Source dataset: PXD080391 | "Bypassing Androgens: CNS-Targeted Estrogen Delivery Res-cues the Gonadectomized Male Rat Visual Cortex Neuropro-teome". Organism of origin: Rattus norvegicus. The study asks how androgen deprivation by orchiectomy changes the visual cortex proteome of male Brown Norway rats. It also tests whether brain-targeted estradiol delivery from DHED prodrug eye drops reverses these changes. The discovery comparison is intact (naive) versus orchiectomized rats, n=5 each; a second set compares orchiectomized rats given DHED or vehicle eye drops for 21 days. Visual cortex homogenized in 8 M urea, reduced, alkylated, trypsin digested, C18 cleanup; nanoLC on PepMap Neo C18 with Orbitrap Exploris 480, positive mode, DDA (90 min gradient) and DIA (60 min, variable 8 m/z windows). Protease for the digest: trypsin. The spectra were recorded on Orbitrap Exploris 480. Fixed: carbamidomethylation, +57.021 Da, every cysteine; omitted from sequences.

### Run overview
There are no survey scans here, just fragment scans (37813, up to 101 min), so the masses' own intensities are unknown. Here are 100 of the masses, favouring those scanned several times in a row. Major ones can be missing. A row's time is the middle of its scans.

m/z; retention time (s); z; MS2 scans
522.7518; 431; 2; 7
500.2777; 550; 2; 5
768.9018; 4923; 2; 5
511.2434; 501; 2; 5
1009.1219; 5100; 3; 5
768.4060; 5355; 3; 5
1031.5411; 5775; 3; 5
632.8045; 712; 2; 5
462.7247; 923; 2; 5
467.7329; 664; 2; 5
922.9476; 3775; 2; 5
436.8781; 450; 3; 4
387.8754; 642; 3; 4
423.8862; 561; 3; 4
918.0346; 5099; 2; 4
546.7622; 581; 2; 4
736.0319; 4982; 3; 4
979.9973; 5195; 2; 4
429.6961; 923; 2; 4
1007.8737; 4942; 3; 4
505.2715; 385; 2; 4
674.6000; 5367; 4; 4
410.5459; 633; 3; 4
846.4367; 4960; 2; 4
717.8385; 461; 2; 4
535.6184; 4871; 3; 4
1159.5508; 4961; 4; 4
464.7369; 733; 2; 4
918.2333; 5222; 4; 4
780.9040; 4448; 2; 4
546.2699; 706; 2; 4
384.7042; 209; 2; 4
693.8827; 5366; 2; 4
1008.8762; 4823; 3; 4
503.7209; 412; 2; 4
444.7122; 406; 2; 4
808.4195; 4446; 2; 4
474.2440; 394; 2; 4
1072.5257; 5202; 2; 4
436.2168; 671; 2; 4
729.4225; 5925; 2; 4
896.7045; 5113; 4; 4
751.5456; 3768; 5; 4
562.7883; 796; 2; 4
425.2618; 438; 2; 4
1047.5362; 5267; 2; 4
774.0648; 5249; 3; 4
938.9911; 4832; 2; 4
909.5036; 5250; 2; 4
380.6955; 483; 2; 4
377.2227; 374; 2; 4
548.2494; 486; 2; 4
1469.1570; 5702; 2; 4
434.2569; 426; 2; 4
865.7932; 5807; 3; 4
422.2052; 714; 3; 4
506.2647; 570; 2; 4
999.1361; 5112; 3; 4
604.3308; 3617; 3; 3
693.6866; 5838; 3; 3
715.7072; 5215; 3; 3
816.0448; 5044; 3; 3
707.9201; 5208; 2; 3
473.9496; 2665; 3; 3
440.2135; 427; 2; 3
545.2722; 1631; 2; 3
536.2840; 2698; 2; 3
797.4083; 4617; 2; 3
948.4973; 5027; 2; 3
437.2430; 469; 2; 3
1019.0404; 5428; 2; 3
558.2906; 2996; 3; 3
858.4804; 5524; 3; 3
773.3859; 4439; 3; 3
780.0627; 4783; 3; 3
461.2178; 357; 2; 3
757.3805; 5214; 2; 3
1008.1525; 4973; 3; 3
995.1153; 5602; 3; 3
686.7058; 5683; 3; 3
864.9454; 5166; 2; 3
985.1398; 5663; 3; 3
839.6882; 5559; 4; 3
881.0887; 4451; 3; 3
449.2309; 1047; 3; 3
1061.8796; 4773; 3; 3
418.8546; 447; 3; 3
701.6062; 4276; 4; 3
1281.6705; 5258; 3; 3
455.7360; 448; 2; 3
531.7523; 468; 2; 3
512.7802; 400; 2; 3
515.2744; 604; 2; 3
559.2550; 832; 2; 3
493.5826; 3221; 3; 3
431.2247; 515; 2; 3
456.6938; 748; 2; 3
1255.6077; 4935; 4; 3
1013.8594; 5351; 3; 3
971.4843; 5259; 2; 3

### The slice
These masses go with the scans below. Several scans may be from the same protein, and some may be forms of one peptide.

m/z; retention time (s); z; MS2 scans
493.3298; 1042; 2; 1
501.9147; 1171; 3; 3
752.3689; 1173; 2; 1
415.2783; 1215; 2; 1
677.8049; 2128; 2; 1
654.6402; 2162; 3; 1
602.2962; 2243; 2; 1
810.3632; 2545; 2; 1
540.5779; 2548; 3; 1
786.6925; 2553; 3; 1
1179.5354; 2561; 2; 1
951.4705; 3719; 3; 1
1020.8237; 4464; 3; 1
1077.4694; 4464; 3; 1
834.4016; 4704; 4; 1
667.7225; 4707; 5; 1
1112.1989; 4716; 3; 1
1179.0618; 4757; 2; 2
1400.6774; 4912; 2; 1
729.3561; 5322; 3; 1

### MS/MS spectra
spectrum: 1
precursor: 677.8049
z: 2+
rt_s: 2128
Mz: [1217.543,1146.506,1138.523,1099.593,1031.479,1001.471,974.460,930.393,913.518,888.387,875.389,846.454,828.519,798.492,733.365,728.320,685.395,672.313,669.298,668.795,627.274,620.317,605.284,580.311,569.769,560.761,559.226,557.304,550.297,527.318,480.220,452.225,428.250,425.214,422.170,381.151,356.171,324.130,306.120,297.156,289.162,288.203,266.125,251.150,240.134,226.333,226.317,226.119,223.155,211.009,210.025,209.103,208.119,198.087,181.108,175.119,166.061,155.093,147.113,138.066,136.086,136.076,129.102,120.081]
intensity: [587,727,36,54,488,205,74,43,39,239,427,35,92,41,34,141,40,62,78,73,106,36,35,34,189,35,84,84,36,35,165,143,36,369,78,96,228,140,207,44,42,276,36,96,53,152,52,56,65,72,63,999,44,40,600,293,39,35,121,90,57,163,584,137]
Call: HADGVFTSDYSR
Confidence in the match: 0.99
Source protein: VIP peptides (Vip, P01283)
Annotation: 120.081 imm(F), 136.076 imm(Y), 175.119 y1, 181.108 a2, 209.103 b2, 306.120 b3-18, 324.130 b3, 381.151 b4, 425.214 y3, 452.225 a5, 480.220 b5, 627.274 y5, 668.795 precursor-18^2, 669.298 precursor-17^2, 728.320 y6, 875.389 y7, 930.393 b9, 974.460 y8, 1031.479 y9, 1146.506 y10, 1217.543 y11

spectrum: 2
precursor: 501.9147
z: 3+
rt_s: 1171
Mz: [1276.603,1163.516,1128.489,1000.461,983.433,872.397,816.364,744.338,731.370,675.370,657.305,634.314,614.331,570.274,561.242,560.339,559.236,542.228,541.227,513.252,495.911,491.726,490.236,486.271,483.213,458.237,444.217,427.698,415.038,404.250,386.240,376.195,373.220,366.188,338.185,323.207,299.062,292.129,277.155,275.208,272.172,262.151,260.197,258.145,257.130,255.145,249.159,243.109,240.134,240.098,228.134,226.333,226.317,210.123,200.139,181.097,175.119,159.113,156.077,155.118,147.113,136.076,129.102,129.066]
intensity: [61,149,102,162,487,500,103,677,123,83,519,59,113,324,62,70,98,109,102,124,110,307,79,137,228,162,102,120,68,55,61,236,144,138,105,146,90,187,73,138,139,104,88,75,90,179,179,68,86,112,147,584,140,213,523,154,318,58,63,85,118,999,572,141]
Call: QVLYQQSSGHNSR
Confidence in the match: 0.99
Source protein: Mammalian ependymin-related protein 1 (Epdr1, Q5XII0)
Annotation: 136.076 imm(Y), 175.119 y1, 200.139 a2, 210.123 b2-18, 228.134 b2, 249.159 LY-28 internal, 257.130 y4^2, 262.151 y2, 277.155 LY internal, 292.129 YQ internal, 323.207 b3-18, 376.195 y3, 427.698 y8-18^2, 486.271 b4-18, 491.726 y9-18^2, 495.911 precursor-18^3, 513.252 y4, 570.274 y5, 614.331 b5-18, 657.305 y6, 744.338 y7, 872.397 y8, 983.433 y9-17, 1000.461 y9, 1163.516 y10, 1276.603 y11
Probably mixed in: EKDDAPVADGVEKK (3+, m/z 500.92): 147.113 y1, 258.145 b2, 275.208 y2, 404.250 y3, 559.236 b5, 560.339 y5, 675.370 y6

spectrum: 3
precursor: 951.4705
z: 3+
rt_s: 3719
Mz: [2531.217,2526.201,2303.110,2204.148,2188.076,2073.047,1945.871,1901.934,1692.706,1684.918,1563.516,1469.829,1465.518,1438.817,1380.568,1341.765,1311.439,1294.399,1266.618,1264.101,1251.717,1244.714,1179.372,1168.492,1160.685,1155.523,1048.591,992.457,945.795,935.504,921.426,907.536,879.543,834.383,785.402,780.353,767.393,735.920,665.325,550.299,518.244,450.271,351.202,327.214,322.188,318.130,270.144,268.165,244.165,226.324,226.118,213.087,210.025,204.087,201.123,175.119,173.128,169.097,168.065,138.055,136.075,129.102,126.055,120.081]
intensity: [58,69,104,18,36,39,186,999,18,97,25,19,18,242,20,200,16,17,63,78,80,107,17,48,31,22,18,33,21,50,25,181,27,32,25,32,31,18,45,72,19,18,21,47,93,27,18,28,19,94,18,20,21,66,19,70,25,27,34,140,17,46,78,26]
Call: VARPQILEPRPQSPDLCDDDVEFR
Confidence in the match: 0.90
Source protein: Septin-4 (Septin4, A0A096MJN4)
Annotation: 120.081 imm(F), 175.119 y1, 226.118 y3^2, 322.188 y2, 327.214 b3, 550.299 y4, 665.325 y5, 780.353 y6, 879.543 a8, 907.536 b8, 945.795 precursor-17^3, 1160.685 b10, 1168.492 y9, 1380.568 y11, 1684.918 b15, 1692.706 y14, 1945.871 y16, 2073.047 b18, 2188.076 b19, 2303.110 b20, 2526.201 y21, 2531.217 b22

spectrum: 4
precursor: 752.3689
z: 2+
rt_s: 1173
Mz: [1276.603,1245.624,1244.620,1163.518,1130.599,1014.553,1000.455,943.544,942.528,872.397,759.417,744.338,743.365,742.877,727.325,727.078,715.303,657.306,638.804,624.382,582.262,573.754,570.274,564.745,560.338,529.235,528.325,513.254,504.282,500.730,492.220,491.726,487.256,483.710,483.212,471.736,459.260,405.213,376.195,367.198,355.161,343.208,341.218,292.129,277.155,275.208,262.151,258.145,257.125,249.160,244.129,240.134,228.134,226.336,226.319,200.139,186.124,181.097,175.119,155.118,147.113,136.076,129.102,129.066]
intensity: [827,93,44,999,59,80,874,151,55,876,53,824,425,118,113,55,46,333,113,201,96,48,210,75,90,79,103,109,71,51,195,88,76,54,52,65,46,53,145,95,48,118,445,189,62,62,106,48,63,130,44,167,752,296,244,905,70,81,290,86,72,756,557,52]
Same neutral mass as scan 2, at another charge and at about the same time. Shared peaks include that scan's y4, y5, y6, y7, y8, y9, y10 and y11.
Call: QVLYQQSSGHNSR
Confidence in the match: 0.99
Source protein: Mammalian ependymin-related protein 1 (Epdr1, Q5XII0)
Annotation: 136.076 imm(Y), 175.119 y1, 200.139 a2, 228.134 b2, 249.160 LY-28 internal, 257.125 QQ internal, 262.151 y2, 277.155 LY internal, 292.129 YQ internal, 341.218 b3, 376.195 y3, 405.213 LYQ internal, 487.256 b4-17, 491.726 y9-18^2, 492.220 y9-17^2, 500.730 y9^2, 504.282 b4, 513.254 y4, 570.274 y5, 573.754 y10-17^2, 582.262 y10^2, 638.804 y11^2, 657.306 y6, 743.365 precursor-18^2, 744.338 y7, 872.397 y8, 1000.455 y9, 1163.518 y10, 1276.603 y11

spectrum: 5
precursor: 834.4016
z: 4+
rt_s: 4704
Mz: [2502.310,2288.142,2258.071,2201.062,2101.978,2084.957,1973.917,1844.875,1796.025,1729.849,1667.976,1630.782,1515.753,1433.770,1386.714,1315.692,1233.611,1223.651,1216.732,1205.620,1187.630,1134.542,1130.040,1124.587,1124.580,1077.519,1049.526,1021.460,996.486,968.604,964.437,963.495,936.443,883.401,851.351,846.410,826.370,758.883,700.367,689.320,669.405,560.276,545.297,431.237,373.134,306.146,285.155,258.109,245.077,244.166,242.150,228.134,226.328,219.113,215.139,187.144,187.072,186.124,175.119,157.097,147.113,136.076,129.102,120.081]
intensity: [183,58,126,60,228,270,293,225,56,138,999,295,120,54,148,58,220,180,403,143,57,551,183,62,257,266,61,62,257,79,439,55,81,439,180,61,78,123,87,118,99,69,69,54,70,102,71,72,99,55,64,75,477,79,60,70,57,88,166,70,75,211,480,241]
Call: ADYDRETLLGVQEDVDEYVKLGHEEQQR
Confidence in the match: 0.99
Source protein: Reticulocalbin-2 (Rcn2, Q62703)
Annotation: 129.102 GV-28 internal, 136.076 imm(Y), 157.097 GV internal, 175.119 y1, 187.072 b2, 187.144 TL-28 internal, 215.139 TL internal, 228.134 VQ internal, 245.077 ED internal, 258.109 QE internal, 285.155 GVQ internal, 373.134 QED internal, 431.237 y3, 560.276 y4, 689.320 y5, 851.351 b7, 883.401 y7, 936.443 a8, 964.437 b8, 996.486 y8, 1049.526 a9, 1077.519 b9, 1124.580 y9, 1134.542 b10, 1205.620 a11, 1223.651 y10, 1233.611 b11, 1386.714 y11, 1515.753 y12, 1630.782 y13, 1729.849 y14, 1844.875 y15, 1973.917 y16, 2084.957 y17-17, 2101.978 y17, 2201.062 y18, 2258.071 y19

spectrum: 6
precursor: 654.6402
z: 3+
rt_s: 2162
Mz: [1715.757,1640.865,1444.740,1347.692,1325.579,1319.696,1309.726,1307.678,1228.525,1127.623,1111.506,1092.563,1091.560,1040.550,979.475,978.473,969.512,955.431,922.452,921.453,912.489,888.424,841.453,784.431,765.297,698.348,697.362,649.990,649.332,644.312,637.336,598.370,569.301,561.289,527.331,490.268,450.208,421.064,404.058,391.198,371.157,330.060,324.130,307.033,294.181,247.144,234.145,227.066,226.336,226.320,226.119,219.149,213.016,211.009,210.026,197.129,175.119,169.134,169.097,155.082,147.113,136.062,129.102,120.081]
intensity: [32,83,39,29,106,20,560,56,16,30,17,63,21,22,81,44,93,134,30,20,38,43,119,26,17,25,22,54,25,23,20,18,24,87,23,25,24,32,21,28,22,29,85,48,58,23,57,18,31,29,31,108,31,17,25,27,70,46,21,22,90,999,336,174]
Call: FVKDFPGSEPCHPTESK
Confidence in the match: 0.99
Source protein: Septin-4 (Septin4, A0A096MJN4)
Annotation: 120.081 imm(F), 129.102 y1-18, 147.113 y1, 219.149 a2, 234.145 y2, 247.144 b2, 490.268 b4, 561.289 y5, 637.336 b5, 698.348 y6, 955.431 y8, 1228.525 y11, 1325.579 y12, 1715.757 y15
Probably mixed in: EGHPVTSEPSRPEPAVFK (3+, m/z 655.33): 294.181 y2, 324.130 b3, 1127.623 y10, 1444.740 y13, 1640.865 y15

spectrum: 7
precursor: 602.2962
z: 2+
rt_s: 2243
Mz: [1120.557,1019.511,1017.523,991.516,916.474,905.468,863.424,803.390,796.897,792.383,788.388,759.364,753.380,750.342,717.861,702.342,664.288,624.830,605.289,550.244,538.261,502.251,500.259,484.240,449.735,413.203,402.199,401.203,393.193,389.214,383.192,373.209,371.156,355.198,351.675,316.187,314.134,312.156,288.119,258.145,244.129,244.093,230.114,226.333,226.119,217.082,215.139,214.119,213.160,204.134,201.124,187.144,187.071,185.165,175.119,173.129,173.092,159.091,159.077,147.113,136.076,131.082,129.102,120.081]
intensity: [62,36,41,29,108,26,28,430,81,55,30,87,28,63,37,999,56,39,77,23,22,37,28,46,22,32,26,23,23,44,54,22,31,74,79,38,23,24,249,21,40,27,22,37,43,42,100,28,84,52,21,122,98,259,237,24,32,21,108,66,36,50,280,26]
Call: ADTLTPSEVDR
Confidence in the match: 0.99
Source protein: Septin-4 (Septin4, A0A096MJN4)
Annotation: 159.077 a2, 175.119 y1, 187.071 b2, 187.144 TL-28 internal, 215.139 TL internal, 217.082 DT internal, 288.119 b3, 314.134 PSE internal, 316.187 TLT internal, 351.675 y6^2, 373.209 a4, 383.192 b4-18, 389.214 y3, 393.193 y7-18^2, 401.203 b4, 402.199 y7^2, 413.203 PSEV internal, 449.735 y8-18^2, 484.240 b5-18, 500.259 y9-18^2, 502.251 b5, 605.289 y5, 702.342 y6, 803.390 y7, 916.474 y8, 1017.523 y9
Probably mixed in: VLSAADKTNIKNCWGK (3+, m/z 602.32): 147.113 y1, 204.134 y2, 213.160 b2, 550.244 y4, 664.288 y5, 792.383 y6, 905.468 y7, 1019.511 y8, 1120.557 y9

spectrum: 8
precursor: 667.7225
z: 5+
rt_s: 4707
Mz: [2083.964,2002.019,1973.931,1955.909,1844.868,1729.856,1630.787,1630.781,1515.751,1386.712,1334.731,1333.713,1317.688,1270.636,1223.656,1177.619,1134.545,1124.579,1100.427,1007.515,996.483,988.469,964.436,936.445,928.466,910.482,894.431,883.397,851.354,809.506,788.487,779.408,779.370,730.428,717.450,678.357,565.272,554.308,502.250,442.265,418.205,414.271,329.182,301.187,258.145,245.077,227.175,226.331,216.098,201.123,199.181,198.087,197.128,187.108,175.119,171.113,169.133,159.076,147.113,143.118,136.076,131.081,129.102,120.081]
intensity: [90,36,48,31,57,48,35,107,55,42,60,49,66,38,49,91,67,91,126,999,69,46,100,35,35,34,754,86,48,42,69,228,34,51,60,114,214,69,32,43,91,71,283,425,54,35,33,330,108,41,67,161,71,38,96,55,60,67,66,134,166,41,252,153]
Same neutral mass as scan 5, at another charge and at about the same time. The peaks in common include that scan's y9, y10, y11, y12, y13, y14, y15 and y16.
Call: ADYDRETLLGVQEDVDEYVKLGHEEQQR
Confidence in the match: 0.99
Source protein: Reticulocalbin-2 (Rcn2, Q62703)
Annotation: 136.076 imm(Y), 159.076 a2, 175.119 y1, 851.354 b7, 883.397 y7, 936.445 a8, 964.436 b8, 996.483 y8, 1124.579 y9, 1134.545 b10, 1223.656 y10, 1386.712 y11, 1515.751 y12, 1630.781 y13, 1729.856 y14, 1844.868 y15, 1955.909 y16-18, 1973.931 y16, 2083.964 y17-18
Probably mixed in: ASGIIDTLFQDR (2+, m/z 668.35): 216.098 b3, 329.182 b4, 418.205 y3, 442.265 b5, 565.272 y4, 678.357 y5, 779.408 y6, 894.431 y7, 1007.515 y8, 1177.619 y10

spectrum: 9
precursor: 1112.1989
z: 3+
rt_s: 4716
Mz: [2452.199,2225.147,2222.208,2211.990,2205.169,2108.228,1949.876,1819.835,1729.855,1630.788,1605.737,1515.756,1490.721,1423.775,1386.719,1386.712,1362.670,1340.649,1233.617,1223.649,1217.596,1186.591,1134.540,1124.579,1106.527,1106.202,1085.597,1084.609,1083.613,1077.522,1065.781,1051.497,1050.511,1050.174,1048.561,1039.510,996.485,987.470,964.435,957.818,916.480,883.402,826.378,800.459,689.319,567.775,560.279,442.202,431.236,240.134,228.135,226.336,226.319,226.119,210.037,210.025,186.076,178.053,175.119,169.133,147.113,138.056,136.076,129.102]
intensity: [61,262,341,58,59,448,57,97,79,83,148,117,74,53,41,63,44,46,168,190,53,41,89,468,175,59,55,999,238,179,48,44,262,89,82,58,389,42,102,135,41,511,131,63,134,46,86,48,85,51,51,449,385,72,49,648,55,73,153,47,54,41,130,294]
The same neutral mass as scan 8, at another charge and at about the same time. Shared peaks include that scan's y7, y8, y9, y10, y11, y12, y13 and y14.
Call: ADYDRETLLGVQEDVDEYVKLGHEEQQR
Confidence in the match: 0.99
Source protein: Reticulocalbin-2 (Rcn2, Q62703)
Annotation: 136.076 imm(Y), 175.119 y1, 228.135 VQ internal, 431.236 y3, 442.202 y7^2, 560.279 y4, 567.775 b10^2, 689.319 y5, 826.378 y6, 883.402 y7, 964.435 b8, 987.470 y16^2, 996.485 y8, 1050.174 y26^3, 1050.511 y26^3 M+1, 1051.497 y17^2, 1077.522 b9, 1106.202 precursor-18^3, 1106.527 precursor-17^3, 1124.579 y9, 1134.540 b10, 1217.596 b21-18^2, 1223.649 y10, 1233.617 b11, 1386.712 y11, 1490.721 b13, 1515.756 y12, 1605.737 b14, 1630.788 y13, 1729.855 y14, 1819.835 b16, 2452.199 b21

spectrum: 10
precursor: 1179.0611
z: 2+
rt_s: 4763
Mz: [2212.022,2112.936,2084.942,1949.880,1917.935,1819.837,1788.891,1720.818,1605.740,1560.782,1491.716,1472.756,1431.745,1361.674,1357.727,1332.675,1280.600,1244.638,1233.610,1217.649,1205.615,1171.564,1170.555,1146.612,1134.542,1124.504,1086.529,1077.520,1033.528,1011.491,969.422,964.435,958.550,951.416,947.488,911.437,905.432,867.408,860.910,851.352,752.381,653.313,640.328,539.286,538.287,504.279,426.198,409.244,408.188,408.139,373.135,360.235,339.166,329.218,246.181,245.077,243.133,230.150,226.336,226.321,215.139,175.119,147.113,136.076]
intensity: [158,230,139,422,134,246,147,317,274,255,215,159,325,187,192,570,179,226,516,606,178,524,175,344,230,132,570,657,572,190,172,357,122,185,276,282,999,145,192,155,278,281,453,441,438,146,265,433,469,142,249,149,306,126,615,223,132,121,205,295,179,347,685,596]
Compared with scan 9, this peptide measures about 977.47 Da lighter. Recurring here: scan 9's b8, b9, b10, b11, b14 and b16. Moved by the same mass: that scan's y9 to 147.113 (y1 here), y10 to 246.181 (y2 here), y11 to 409.244 (y3 here), y12 to 538.287 (y4 here), y13 to 653.313 (y5 here).
Call: ADYDRETLLGVQEDVDEYVK
Confidence in the match: 0.99
Source protein: Reticulocalbin-2 (Rcn2, Q62703)
Annotation: 136.076 imm(Y), 147.113 y1, 246.181 y2, 373.135 QED internal, 408.139 DEY internal, 409.244 y3, 538.287 y4, 653.313 y5, 752.381 y6, 851.352 b7, 867.408 y7, 964.435 b8, 1077.520 b9, 1124.504 y9, 1134.542 b10, 1170.555 precursor-17^2, 1205.615 a11, 1233.610 b11, 1280.600 y11, 1361.674 b12, 1605.740 b14, 1819.837 b16

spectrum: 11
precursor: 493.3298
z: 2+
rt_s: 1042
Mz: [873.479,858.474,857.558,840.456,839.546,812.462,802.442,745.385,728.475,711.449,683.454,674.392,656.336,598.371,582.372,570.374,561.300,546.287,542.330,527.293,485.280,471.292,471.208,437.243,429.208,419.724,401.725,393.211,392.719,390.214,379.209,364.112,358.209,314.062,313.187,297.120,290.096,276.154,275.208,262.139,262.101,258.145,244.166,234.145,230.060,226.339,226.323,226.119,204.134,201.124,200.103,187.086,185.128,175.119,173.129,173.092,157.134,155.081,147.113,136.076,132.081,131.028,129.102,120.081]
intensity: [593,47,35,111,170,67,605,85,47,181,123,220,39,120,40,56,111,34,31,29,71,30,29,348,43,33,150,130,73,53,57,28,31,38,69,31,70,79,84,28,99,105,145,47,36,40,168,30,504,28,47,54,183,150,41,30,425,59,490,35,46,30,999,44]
Call: RLQSIIKK
Confidence in the match: 0.90
Source protein: Reticulocalbin-2 (Rcn2, Q62703)
Annotation: 129.102 y1-18, 147.113 y1, 275.208 y2, 485.280 b4, 570.374 a5, 598.371 b5, 683.454 a6, 711.449 b6, 839.546 b7

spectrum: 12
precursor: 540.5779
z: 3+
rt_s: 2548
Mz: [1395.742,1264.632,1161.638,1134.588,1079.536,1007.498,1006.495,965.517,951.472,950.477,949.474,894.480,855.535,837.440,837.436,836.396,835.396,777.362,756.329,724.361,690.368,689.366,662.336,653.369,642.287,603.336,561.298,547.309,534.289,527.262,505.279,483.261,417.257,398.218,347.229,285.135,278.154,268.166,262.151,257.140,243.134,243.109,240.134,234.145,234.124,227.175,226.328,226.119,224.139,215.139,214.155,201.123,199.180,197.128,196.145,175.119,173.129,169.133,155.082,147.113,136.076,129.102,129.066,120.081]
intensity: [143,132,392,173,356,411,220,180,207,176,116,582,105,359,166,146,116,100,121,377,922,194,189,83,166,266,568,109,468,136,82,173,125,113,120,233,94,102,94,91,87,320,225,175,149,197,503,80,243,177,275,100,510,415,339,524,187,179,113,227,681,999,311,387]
Call: HFLEDNSDDAELSK
Confidence in the match: 0.90
Source protein: Septin-4 (Septin4, A0A096MJN4)
Annotation: 120.081 imm(F), 129.102 y1-18, 147.113 y1, 234.145 y2, 257.140 a2, 285.135 b2, 347.229 y3, 398.218 b3, 527.262 b4, 547.309 y5, 642.287 b5, 662.336 y6, 756.329 b6, 777.362 y7
Probably mixed in: QLIEKGPQYGSLER (3+, m/z 539.96): 175.119 y1, 561.298 y5, 724.361 y6, 949.474 y8, 1006.495 y9, 1134.588 y10

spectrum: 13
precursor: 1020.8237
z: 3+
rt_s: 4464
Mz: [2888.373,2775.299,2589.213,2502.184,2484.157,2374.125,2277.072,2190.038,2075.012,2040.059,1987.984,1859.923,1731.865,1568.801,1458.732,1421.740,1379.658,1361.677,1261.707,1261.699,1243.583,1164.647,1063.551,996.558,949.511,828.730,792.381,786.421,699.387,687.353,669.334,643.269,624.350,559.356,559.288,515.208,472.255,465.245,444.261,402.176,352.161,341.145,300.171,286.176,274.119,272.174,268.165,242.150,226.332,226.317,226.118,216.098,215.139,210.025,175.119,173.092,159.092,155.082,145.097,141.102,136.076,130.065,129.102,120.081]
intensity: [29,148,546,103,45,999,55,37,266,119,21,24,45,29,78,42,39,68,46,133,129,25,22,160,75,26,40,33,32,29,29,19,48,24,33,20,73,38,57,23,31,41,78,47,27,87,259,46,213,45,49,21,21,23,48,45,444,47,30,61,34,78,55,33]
Call: ATLWSQPSDSQQYFCPPAPLSPSSRPR
Confidence in the match: 0.99
Source protein: Septin-4 (Septin4, A0A096MJN4)
Annotation: 120.081 imm(F), 136.076 imm(Y), 145.097 a2, 155.082 b2-18, 159.092 imm(W), 173.092 b2, 175.119 y1, 215.139 TL internal, 216.098 SQ internal, 226.118 QP internal, 268.165 b3-18, 272.174 y2, 274.119 WS internal, 286.176 b3, 300.171 LW internal, 402.176 WSQ internal, 444.261 a4, 472.255 b4, 515.208 PSDSQ internal, 559.288 b5, 643.269 PSDSQQ internal, 669.334 b6-18, 699.387 y6, 786.421 y7, 996.558 y9, 1164.647 y11, 1261.699 y12, 1421.740 y13, 1568.801 y14, 1731.865 y15, 1859.923 y16, 1987.984 y17, 2075.012 y18, 2190.038 y19, 2277.072 y20, 2374.125 y21, 2484.157 y22-18, 2502.184 y22, 2589.213 y23, 2775.299 y24, 2888.373 y25

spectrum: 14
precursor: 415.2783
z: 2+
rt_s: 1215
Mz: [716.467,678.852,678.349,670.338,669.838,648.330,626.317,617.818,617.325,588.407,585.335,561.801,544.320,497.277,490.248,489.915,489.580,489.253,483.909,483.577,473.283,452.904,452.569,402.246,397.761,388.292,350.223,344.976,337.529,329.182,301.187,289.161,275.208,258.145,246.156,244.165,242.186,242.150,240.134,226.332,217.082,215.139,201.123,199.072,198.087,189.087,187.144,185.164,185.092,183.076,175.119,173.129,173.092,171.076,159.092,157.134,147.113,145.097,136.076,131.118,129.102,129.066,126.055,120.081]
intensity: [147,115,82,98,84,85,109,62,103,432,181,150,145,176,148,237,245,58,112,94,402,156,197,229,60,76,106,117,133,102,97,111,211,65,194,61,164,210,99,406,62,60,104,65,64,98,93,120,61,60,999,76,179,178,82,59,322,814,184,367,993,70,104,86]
Against scan 11, the neutral mass is about 156.10 Da lighter. The peaks in common include that scan's y1 and y2. Shifted by that mass: scan 11's b4 to 329.182 (b3 here).
Call: LQSIIKK
Confidence in the match: 0.90
Source protein: Reticulocalbin-2 (Rcn2, Q62703) (or a close relative)
Annotation: 129.102 y1-18, 147.113 y1, 242.150 b2, 275.208 y2, 301.187 a3, 329.182 b3, 350.223 y6-17^2, 388.292 y3, 588.407 y5, 716.467 y6

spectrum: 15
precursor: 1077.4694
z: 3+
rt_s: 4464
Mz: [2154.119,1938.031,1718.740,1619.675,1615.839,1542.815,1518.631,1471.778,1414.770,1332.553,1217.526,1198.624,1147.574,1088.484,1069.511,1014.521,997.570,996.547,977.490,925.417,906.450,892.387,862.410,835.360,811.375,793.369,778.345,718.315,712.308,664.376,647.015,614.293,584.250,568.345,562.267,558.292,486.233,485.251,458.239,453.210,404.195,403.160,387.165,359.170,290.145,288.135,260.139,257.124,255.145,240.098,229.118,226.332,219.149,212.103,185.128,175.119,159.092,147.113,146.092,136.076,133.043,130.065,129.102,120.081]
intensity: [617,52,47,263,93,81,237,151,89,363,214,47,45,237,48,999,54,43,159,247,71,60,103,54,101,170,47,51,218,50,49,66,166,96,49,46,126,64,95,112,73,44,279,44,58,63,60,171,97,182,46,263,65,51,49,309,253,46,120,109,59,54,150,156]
Call: QQFVEYDKNSDGTVTWDEYNVQMYDR
Confidence in the match: 0.99
Source protein: Reticulocalbin-2 (Rcn2, Q62703)
Annotation: 120.081 imm(F), 136.076 imm(Y), 159.092 imm(W), 175.119 y1, 229.118 VE internal, 240.098 b2-17, 257.124 b2, 260.139 TW-28 internal, 288.135 TW internal, 290.145 y2, 387.165 b3-17, 403.160 TWD internal, 404.195 b3, 453.210 y3, 485.251 b4-18, 486.233 b4-17, 584.250 y4, 614.293 b5-18, 712.308 y5, 778.345 b6-17, 793.369 y6-18, 811.375 y6, 892.387 b7-18, 925.417 y7, 1088.484 y8, 1217.526 y9, 1332.553 y10, 1518.631 y11, 1619.675 y12, 1718.740 y13
Probably mixed in: SFCSMAGPNLIAIGSSESAQK (2+, m/z 1078.01): 147.113 y1, 906.450 y9, 977.490 y10, 1471.778 y15, 1542.815 y16

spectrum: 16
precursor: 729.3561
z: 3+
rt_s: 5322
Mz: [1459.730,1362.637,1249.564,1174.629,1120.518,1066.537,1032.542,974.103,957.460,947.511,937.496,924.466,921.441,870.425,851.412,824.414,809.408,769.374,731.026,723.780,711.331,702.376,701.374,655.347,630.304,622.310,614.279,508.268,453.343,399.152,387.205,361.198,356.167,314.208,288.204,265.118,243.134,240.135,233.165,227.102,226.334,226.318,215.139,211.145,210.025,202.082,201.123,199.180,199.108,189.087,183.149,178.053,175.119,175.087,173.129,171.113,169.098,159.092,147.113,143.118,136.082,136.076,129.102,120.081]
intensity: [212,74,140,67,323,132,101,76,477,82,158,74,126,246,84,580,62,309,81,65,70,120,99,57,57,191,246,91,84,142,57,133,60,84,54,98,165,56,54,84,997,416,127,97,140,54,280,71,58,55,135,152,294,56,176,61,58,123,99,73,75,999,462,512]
Call: KSPEGDPLLEYSTFNFWR
Confidence in the match: 0.99
Source protein: Protein AF1q (Mllt11, Q5M971)
Annotation: 120.081 imm(F), 136.076 imm(Y), 159.092 imm(W), 175.119 y1, 183.149 PL-28 internal, 189.087 ST internal, 199.108 b2-17, 211.145 PL internal, 215.139 LE-28 internal, 227.102 PE internal, 243.134 LE internal, 356.167 b7^2, 361.198 y2, 399.152 PEGD internal, 508.268 y3, 614.279 b6, 622.310 y4, 711.331 b7, 769.374 y5, 824.414 b8, 870.425 y6, 937.496 b9, 957.460 y7, 1066.537 b10, 1120.518 y8, 1249.564 y9, 1362.637 y10

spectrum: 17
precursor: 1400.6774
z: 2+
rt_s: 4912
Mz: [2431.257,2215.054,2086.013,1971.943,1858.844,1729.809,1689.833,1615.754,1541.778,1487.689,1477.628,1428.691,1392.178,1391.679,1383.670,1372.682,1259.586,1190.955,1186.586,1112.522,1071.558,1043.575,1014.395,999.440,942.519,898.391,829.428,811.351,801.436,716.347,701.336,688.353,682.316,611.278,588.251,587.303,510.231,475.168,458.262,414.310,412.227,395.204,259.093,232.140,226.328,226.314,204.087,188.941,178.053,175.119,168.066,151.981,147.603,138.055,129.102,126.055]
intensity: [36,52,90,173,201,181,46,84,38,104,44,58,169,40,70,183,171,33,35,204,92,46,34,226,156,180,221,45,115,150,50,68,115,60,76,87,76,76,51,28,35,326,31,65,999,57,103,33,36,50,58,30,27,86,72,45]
Call: KLSEEEILENQDLFLTSEATDYGR
Confidence in the match: 0.99
Source protein: Reticulocalbin-2 (Rcn2, Q62703)
Annotation: 175.119 y1, 232.140 y2, 259.093 EE internal, 395.204 y3, 458.262 b4, 475.168 SEEE internal, 510.231 y4, 587.303 b5, 611.278 y5, 682.316 y6, 688.353 a6, 716.347 b6, 801.436 a7, 811.351 y7, 829.428 b7, 898.391 y8, 942.519 b8, 999.440 y9, 1071.558 b9, 1112.522 y10, 1259.586 y11, 1372.682 y12, 1391.679 precursor-18^2, 1392.178 precursor-17^2, 1428.691 b12, 1487.689 y13, 1541.778 b13, 1615.754 y14, 1729.809 y15, 1858.844 y16, 1971.943 y17

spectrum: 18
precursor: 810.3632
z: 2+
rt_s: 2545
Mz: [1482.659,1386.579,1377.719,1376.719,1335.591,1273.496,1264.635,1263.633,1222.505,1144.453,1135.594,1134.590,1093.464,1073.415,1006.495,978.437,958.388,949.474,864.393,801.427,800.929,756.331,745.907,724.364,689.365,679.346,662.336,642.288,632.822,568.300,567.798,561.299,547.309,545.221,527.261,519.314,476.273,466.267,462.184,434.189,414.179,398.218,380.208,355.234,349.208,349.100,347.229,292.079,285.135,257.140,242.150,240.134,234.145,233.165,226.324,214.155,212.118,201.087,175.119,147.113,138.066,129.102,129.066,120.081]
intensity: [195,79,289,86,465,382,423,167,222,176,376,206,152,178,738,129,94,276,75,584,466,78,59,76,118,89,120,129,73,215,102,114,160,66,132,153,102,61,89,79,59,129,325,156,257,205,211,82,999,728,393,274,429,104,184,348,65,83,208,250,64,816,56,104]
Same neutral mass as scan 12, in a different charge state and at about the same time. Shared peaks include that scan's b4, b5, b6, y1, y2, y3, y5 and y6.
Call: HFLEDNSDDAELSK
Confidence in the match: 0.99
Source protein: Septin-4 (Septin4, A0A096MJN4)
Annotation: 120.081 imm(F), 129.102 y1-18, 147.113 y1, 201.087 AE internal, 234.145 y2, 257.140 a2, 285.135 b2, 347.229 y3, 380.208 b3-18, 398.218 b3, 476.273 y4, 527.261 b4, 547.309 y5, 642.288 b5, 662.336 y6, 756.331 b6, 864.393 y8, 958.388 b8, 978.437 y9, 1073.415 b9, 1093.464 y10, 1144.453 b10, 1222.505 y11, 1273.496 b11, 1335.591 y12, 1386.579 b12, 1482.659 y13
Probably mixed in: QLIEKGPQYGSLER (2+, m/z 809.43): 175.119 y1, 242.150 b2, 355.234 b3, 561.299 y5, 724.364 y6, 949.474 y8, 1006.495 y9, 1134.590 y10, 1263.633 y11, 1376.719 y12

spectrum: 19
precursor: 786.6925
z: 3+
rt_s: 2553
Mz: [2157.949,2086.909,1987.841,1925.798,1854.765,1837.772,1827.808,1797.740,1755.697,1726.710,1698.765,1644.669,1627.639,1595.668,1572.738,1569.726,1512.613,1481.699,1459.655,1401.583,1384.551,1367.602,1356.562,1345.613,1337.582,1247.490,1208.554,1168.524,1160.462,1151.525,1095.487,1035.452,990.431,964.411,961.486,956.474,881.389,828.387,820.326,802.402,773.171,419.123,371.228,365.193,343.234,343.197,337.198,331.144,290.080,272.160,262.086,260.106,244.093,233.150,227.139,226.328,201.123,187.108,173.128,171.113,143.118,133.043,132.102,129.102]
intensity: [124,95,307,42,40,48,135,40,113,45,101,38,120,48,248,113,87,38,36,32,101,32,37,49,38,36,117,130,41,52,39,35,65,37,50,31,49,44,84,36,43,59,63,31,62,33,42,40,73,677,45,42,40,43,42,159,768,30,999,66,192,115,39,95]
Call: SLAVCEESSARPGGESHQDQTL
Confidence in the match: 0.90
Source protein: Arpp-21 protein (Arpp21, A6I3K4)
Annotation: 132.102 y1, 133.043 imm(C(cam)), 143.118 AV-28 internal, 171.113 AV internal, 173.128 a2, 201.123 b2, 233.150 y2, 244.093 QD internal, 260.106 VC internal, 262.086 CE-28 internal, 272.160 b3, 290.080 CE internal, 331.144 AVC internal, 343.197 y3-18, 343.234 a4, 371.228 b4, 419.123 CEE internal, 828.387 y7, 990.431 b19-18^2, 1035.452 y19-17^2, 1168.524 y11, 1569.726 y15, 1698.765 y16, 1827.808 y17, 1987.841 y18, 2086.909 y19, 2157.949 y20

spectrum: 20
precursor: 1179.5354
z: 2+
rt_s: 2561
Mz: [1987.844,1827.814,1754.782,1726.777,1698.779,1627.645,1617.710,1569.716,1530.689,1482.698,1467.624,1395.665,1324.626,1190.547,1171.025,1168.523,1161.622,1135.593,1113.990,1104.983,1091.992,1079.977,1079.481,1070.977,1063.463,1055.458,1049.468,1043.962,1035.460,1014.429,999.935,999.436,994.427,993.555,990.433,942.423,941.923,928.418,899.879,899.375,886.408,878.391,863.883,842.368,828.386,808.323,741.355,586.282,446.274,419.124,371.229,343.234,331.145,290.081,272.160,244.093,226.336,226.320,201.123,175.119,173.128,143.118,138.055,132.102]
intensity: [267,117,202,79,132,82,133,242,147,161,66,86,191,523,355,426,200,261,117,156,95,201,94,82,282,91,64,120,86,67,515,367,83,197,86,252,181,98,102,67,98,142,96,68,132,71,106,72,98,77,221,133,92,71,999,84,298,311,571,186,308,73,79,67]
Same neutral mass as scan 19, in a different charge state and at about the same time. Shared peaks include scan 19's b4, y1, y7, y11, y15, y16, y17 and y18.
Call: SLAVCEESSARPGGESHQDQTL
Confidence in the match: 0.99
Source protein: Arpp-21 protein (Arpp21, A6I3K4)
Annotation: 132.102 y1, 173.128 a2, 201.123 b2, 244.093 QD internal, 272.160 b3, 290.081 CE internal, 331.145 AVC internal, 343.234 a4, 371.229 b4, 419.124 CEE internal, 586.282 y5-18, 741.355 y6, 828.386 y7, 941.923 b18^2, 942.423 b18^2 M+1, 990.433 b19-18^2, 994.427 y18^2, 999.436 b19^2, 999.935 b19^2 M+1, 1043.962 y19^2, 1063.463 b20^2, 1079.481 y20^2, 1079.977 y20^2 M+1, 1104.983 b21-18^2, 1113.990 b21^2, 1168.523 y11, 1171.025 precursor-17^2, 1190.547 b11, 1324.626 y12, 1395.665 y13, 1482.698 y14, 1530.689 b15, 1569.716 y15, 1617.710 b16, 1698.779 y16, 1726.777 a17, 1754.782 b17, 1827.814 y17, 1987.844 y18

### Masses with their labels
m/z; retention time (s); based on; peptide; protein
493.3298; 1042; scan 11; RLQSIIKK; Rcn2
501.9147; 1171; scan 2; QVLYQQSSGHNSR; Epdr1
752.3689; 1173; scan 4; QVLYQQSSGHNSR; Epdr1
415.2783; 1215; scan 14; LQSIIKK; Rcn2 (or a close relative)
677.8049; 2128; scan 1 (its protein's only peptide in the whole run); HADGVFTSDYSR; Vip (rests on one peptide)
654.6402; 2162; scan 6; FVKDFPGSEPCHPTESK; Septin4
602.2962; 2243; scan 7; ADTLTPSEVDR; Septin4
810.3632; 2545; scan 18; HFLEDNSDDAELSK; Septin4
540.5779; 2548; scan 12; HFLEDNSDDAELSK; Septin4
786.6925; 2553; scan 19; SLAVCEESSARPGGESHQDQTL; Arpp21
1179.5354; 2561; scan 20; SLAVCEESSARPGGESHQDQTL; Arpp21
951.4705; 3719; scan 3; VARPQILEPRPQSPDLCDDDVEFR; Septin4
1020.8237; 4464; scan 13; ATLWSQPSDSQQYFCPPAPLSPSSRPR; Septin4
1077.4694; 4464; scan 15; QQFVEYDKNSDGTVTWDEYNVQMYDR; Rcn2
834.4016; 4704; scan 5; ADYDRETLLGVQEDVDEYVKLGHEEQQR; Rcn2
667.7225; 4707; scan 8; ADYDRETLLGVQEDVDEYVKLGHEEQQR; Rcn2
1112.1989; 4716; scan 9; ADYDRETLLGVQEDVDEYVKLGHEEQQR; Rcn2
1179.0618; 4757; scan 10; ADYDRETLLGVQEDVDEYVK; Rcn2
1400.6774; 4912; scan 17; KLSEEEILENQDLFLTSEATDYGR; Rcn2
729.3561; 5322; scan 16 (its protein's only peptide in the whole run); KSPEGDPLLEYSTFNFWR; Mllt11 (rests on one peptide)

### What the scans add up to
- Scans 3, 6, 7, 12, 13 and 18: 5 peptides of Septin-4 (Septin4, A0A096MJN4). These scans cover residues 4-34, 37-87 and 272-282 of its 459 residues.
- Scans 5, 8, 9, 10, 11, 14, 15 and 17: 6 peptides of Reticulocalbin-2 (Rcn2, Q62703). These scans cover residues 40-75, 107-132 and 285-308 of its 320 residues. 1 of the peptides could also come from a close relative.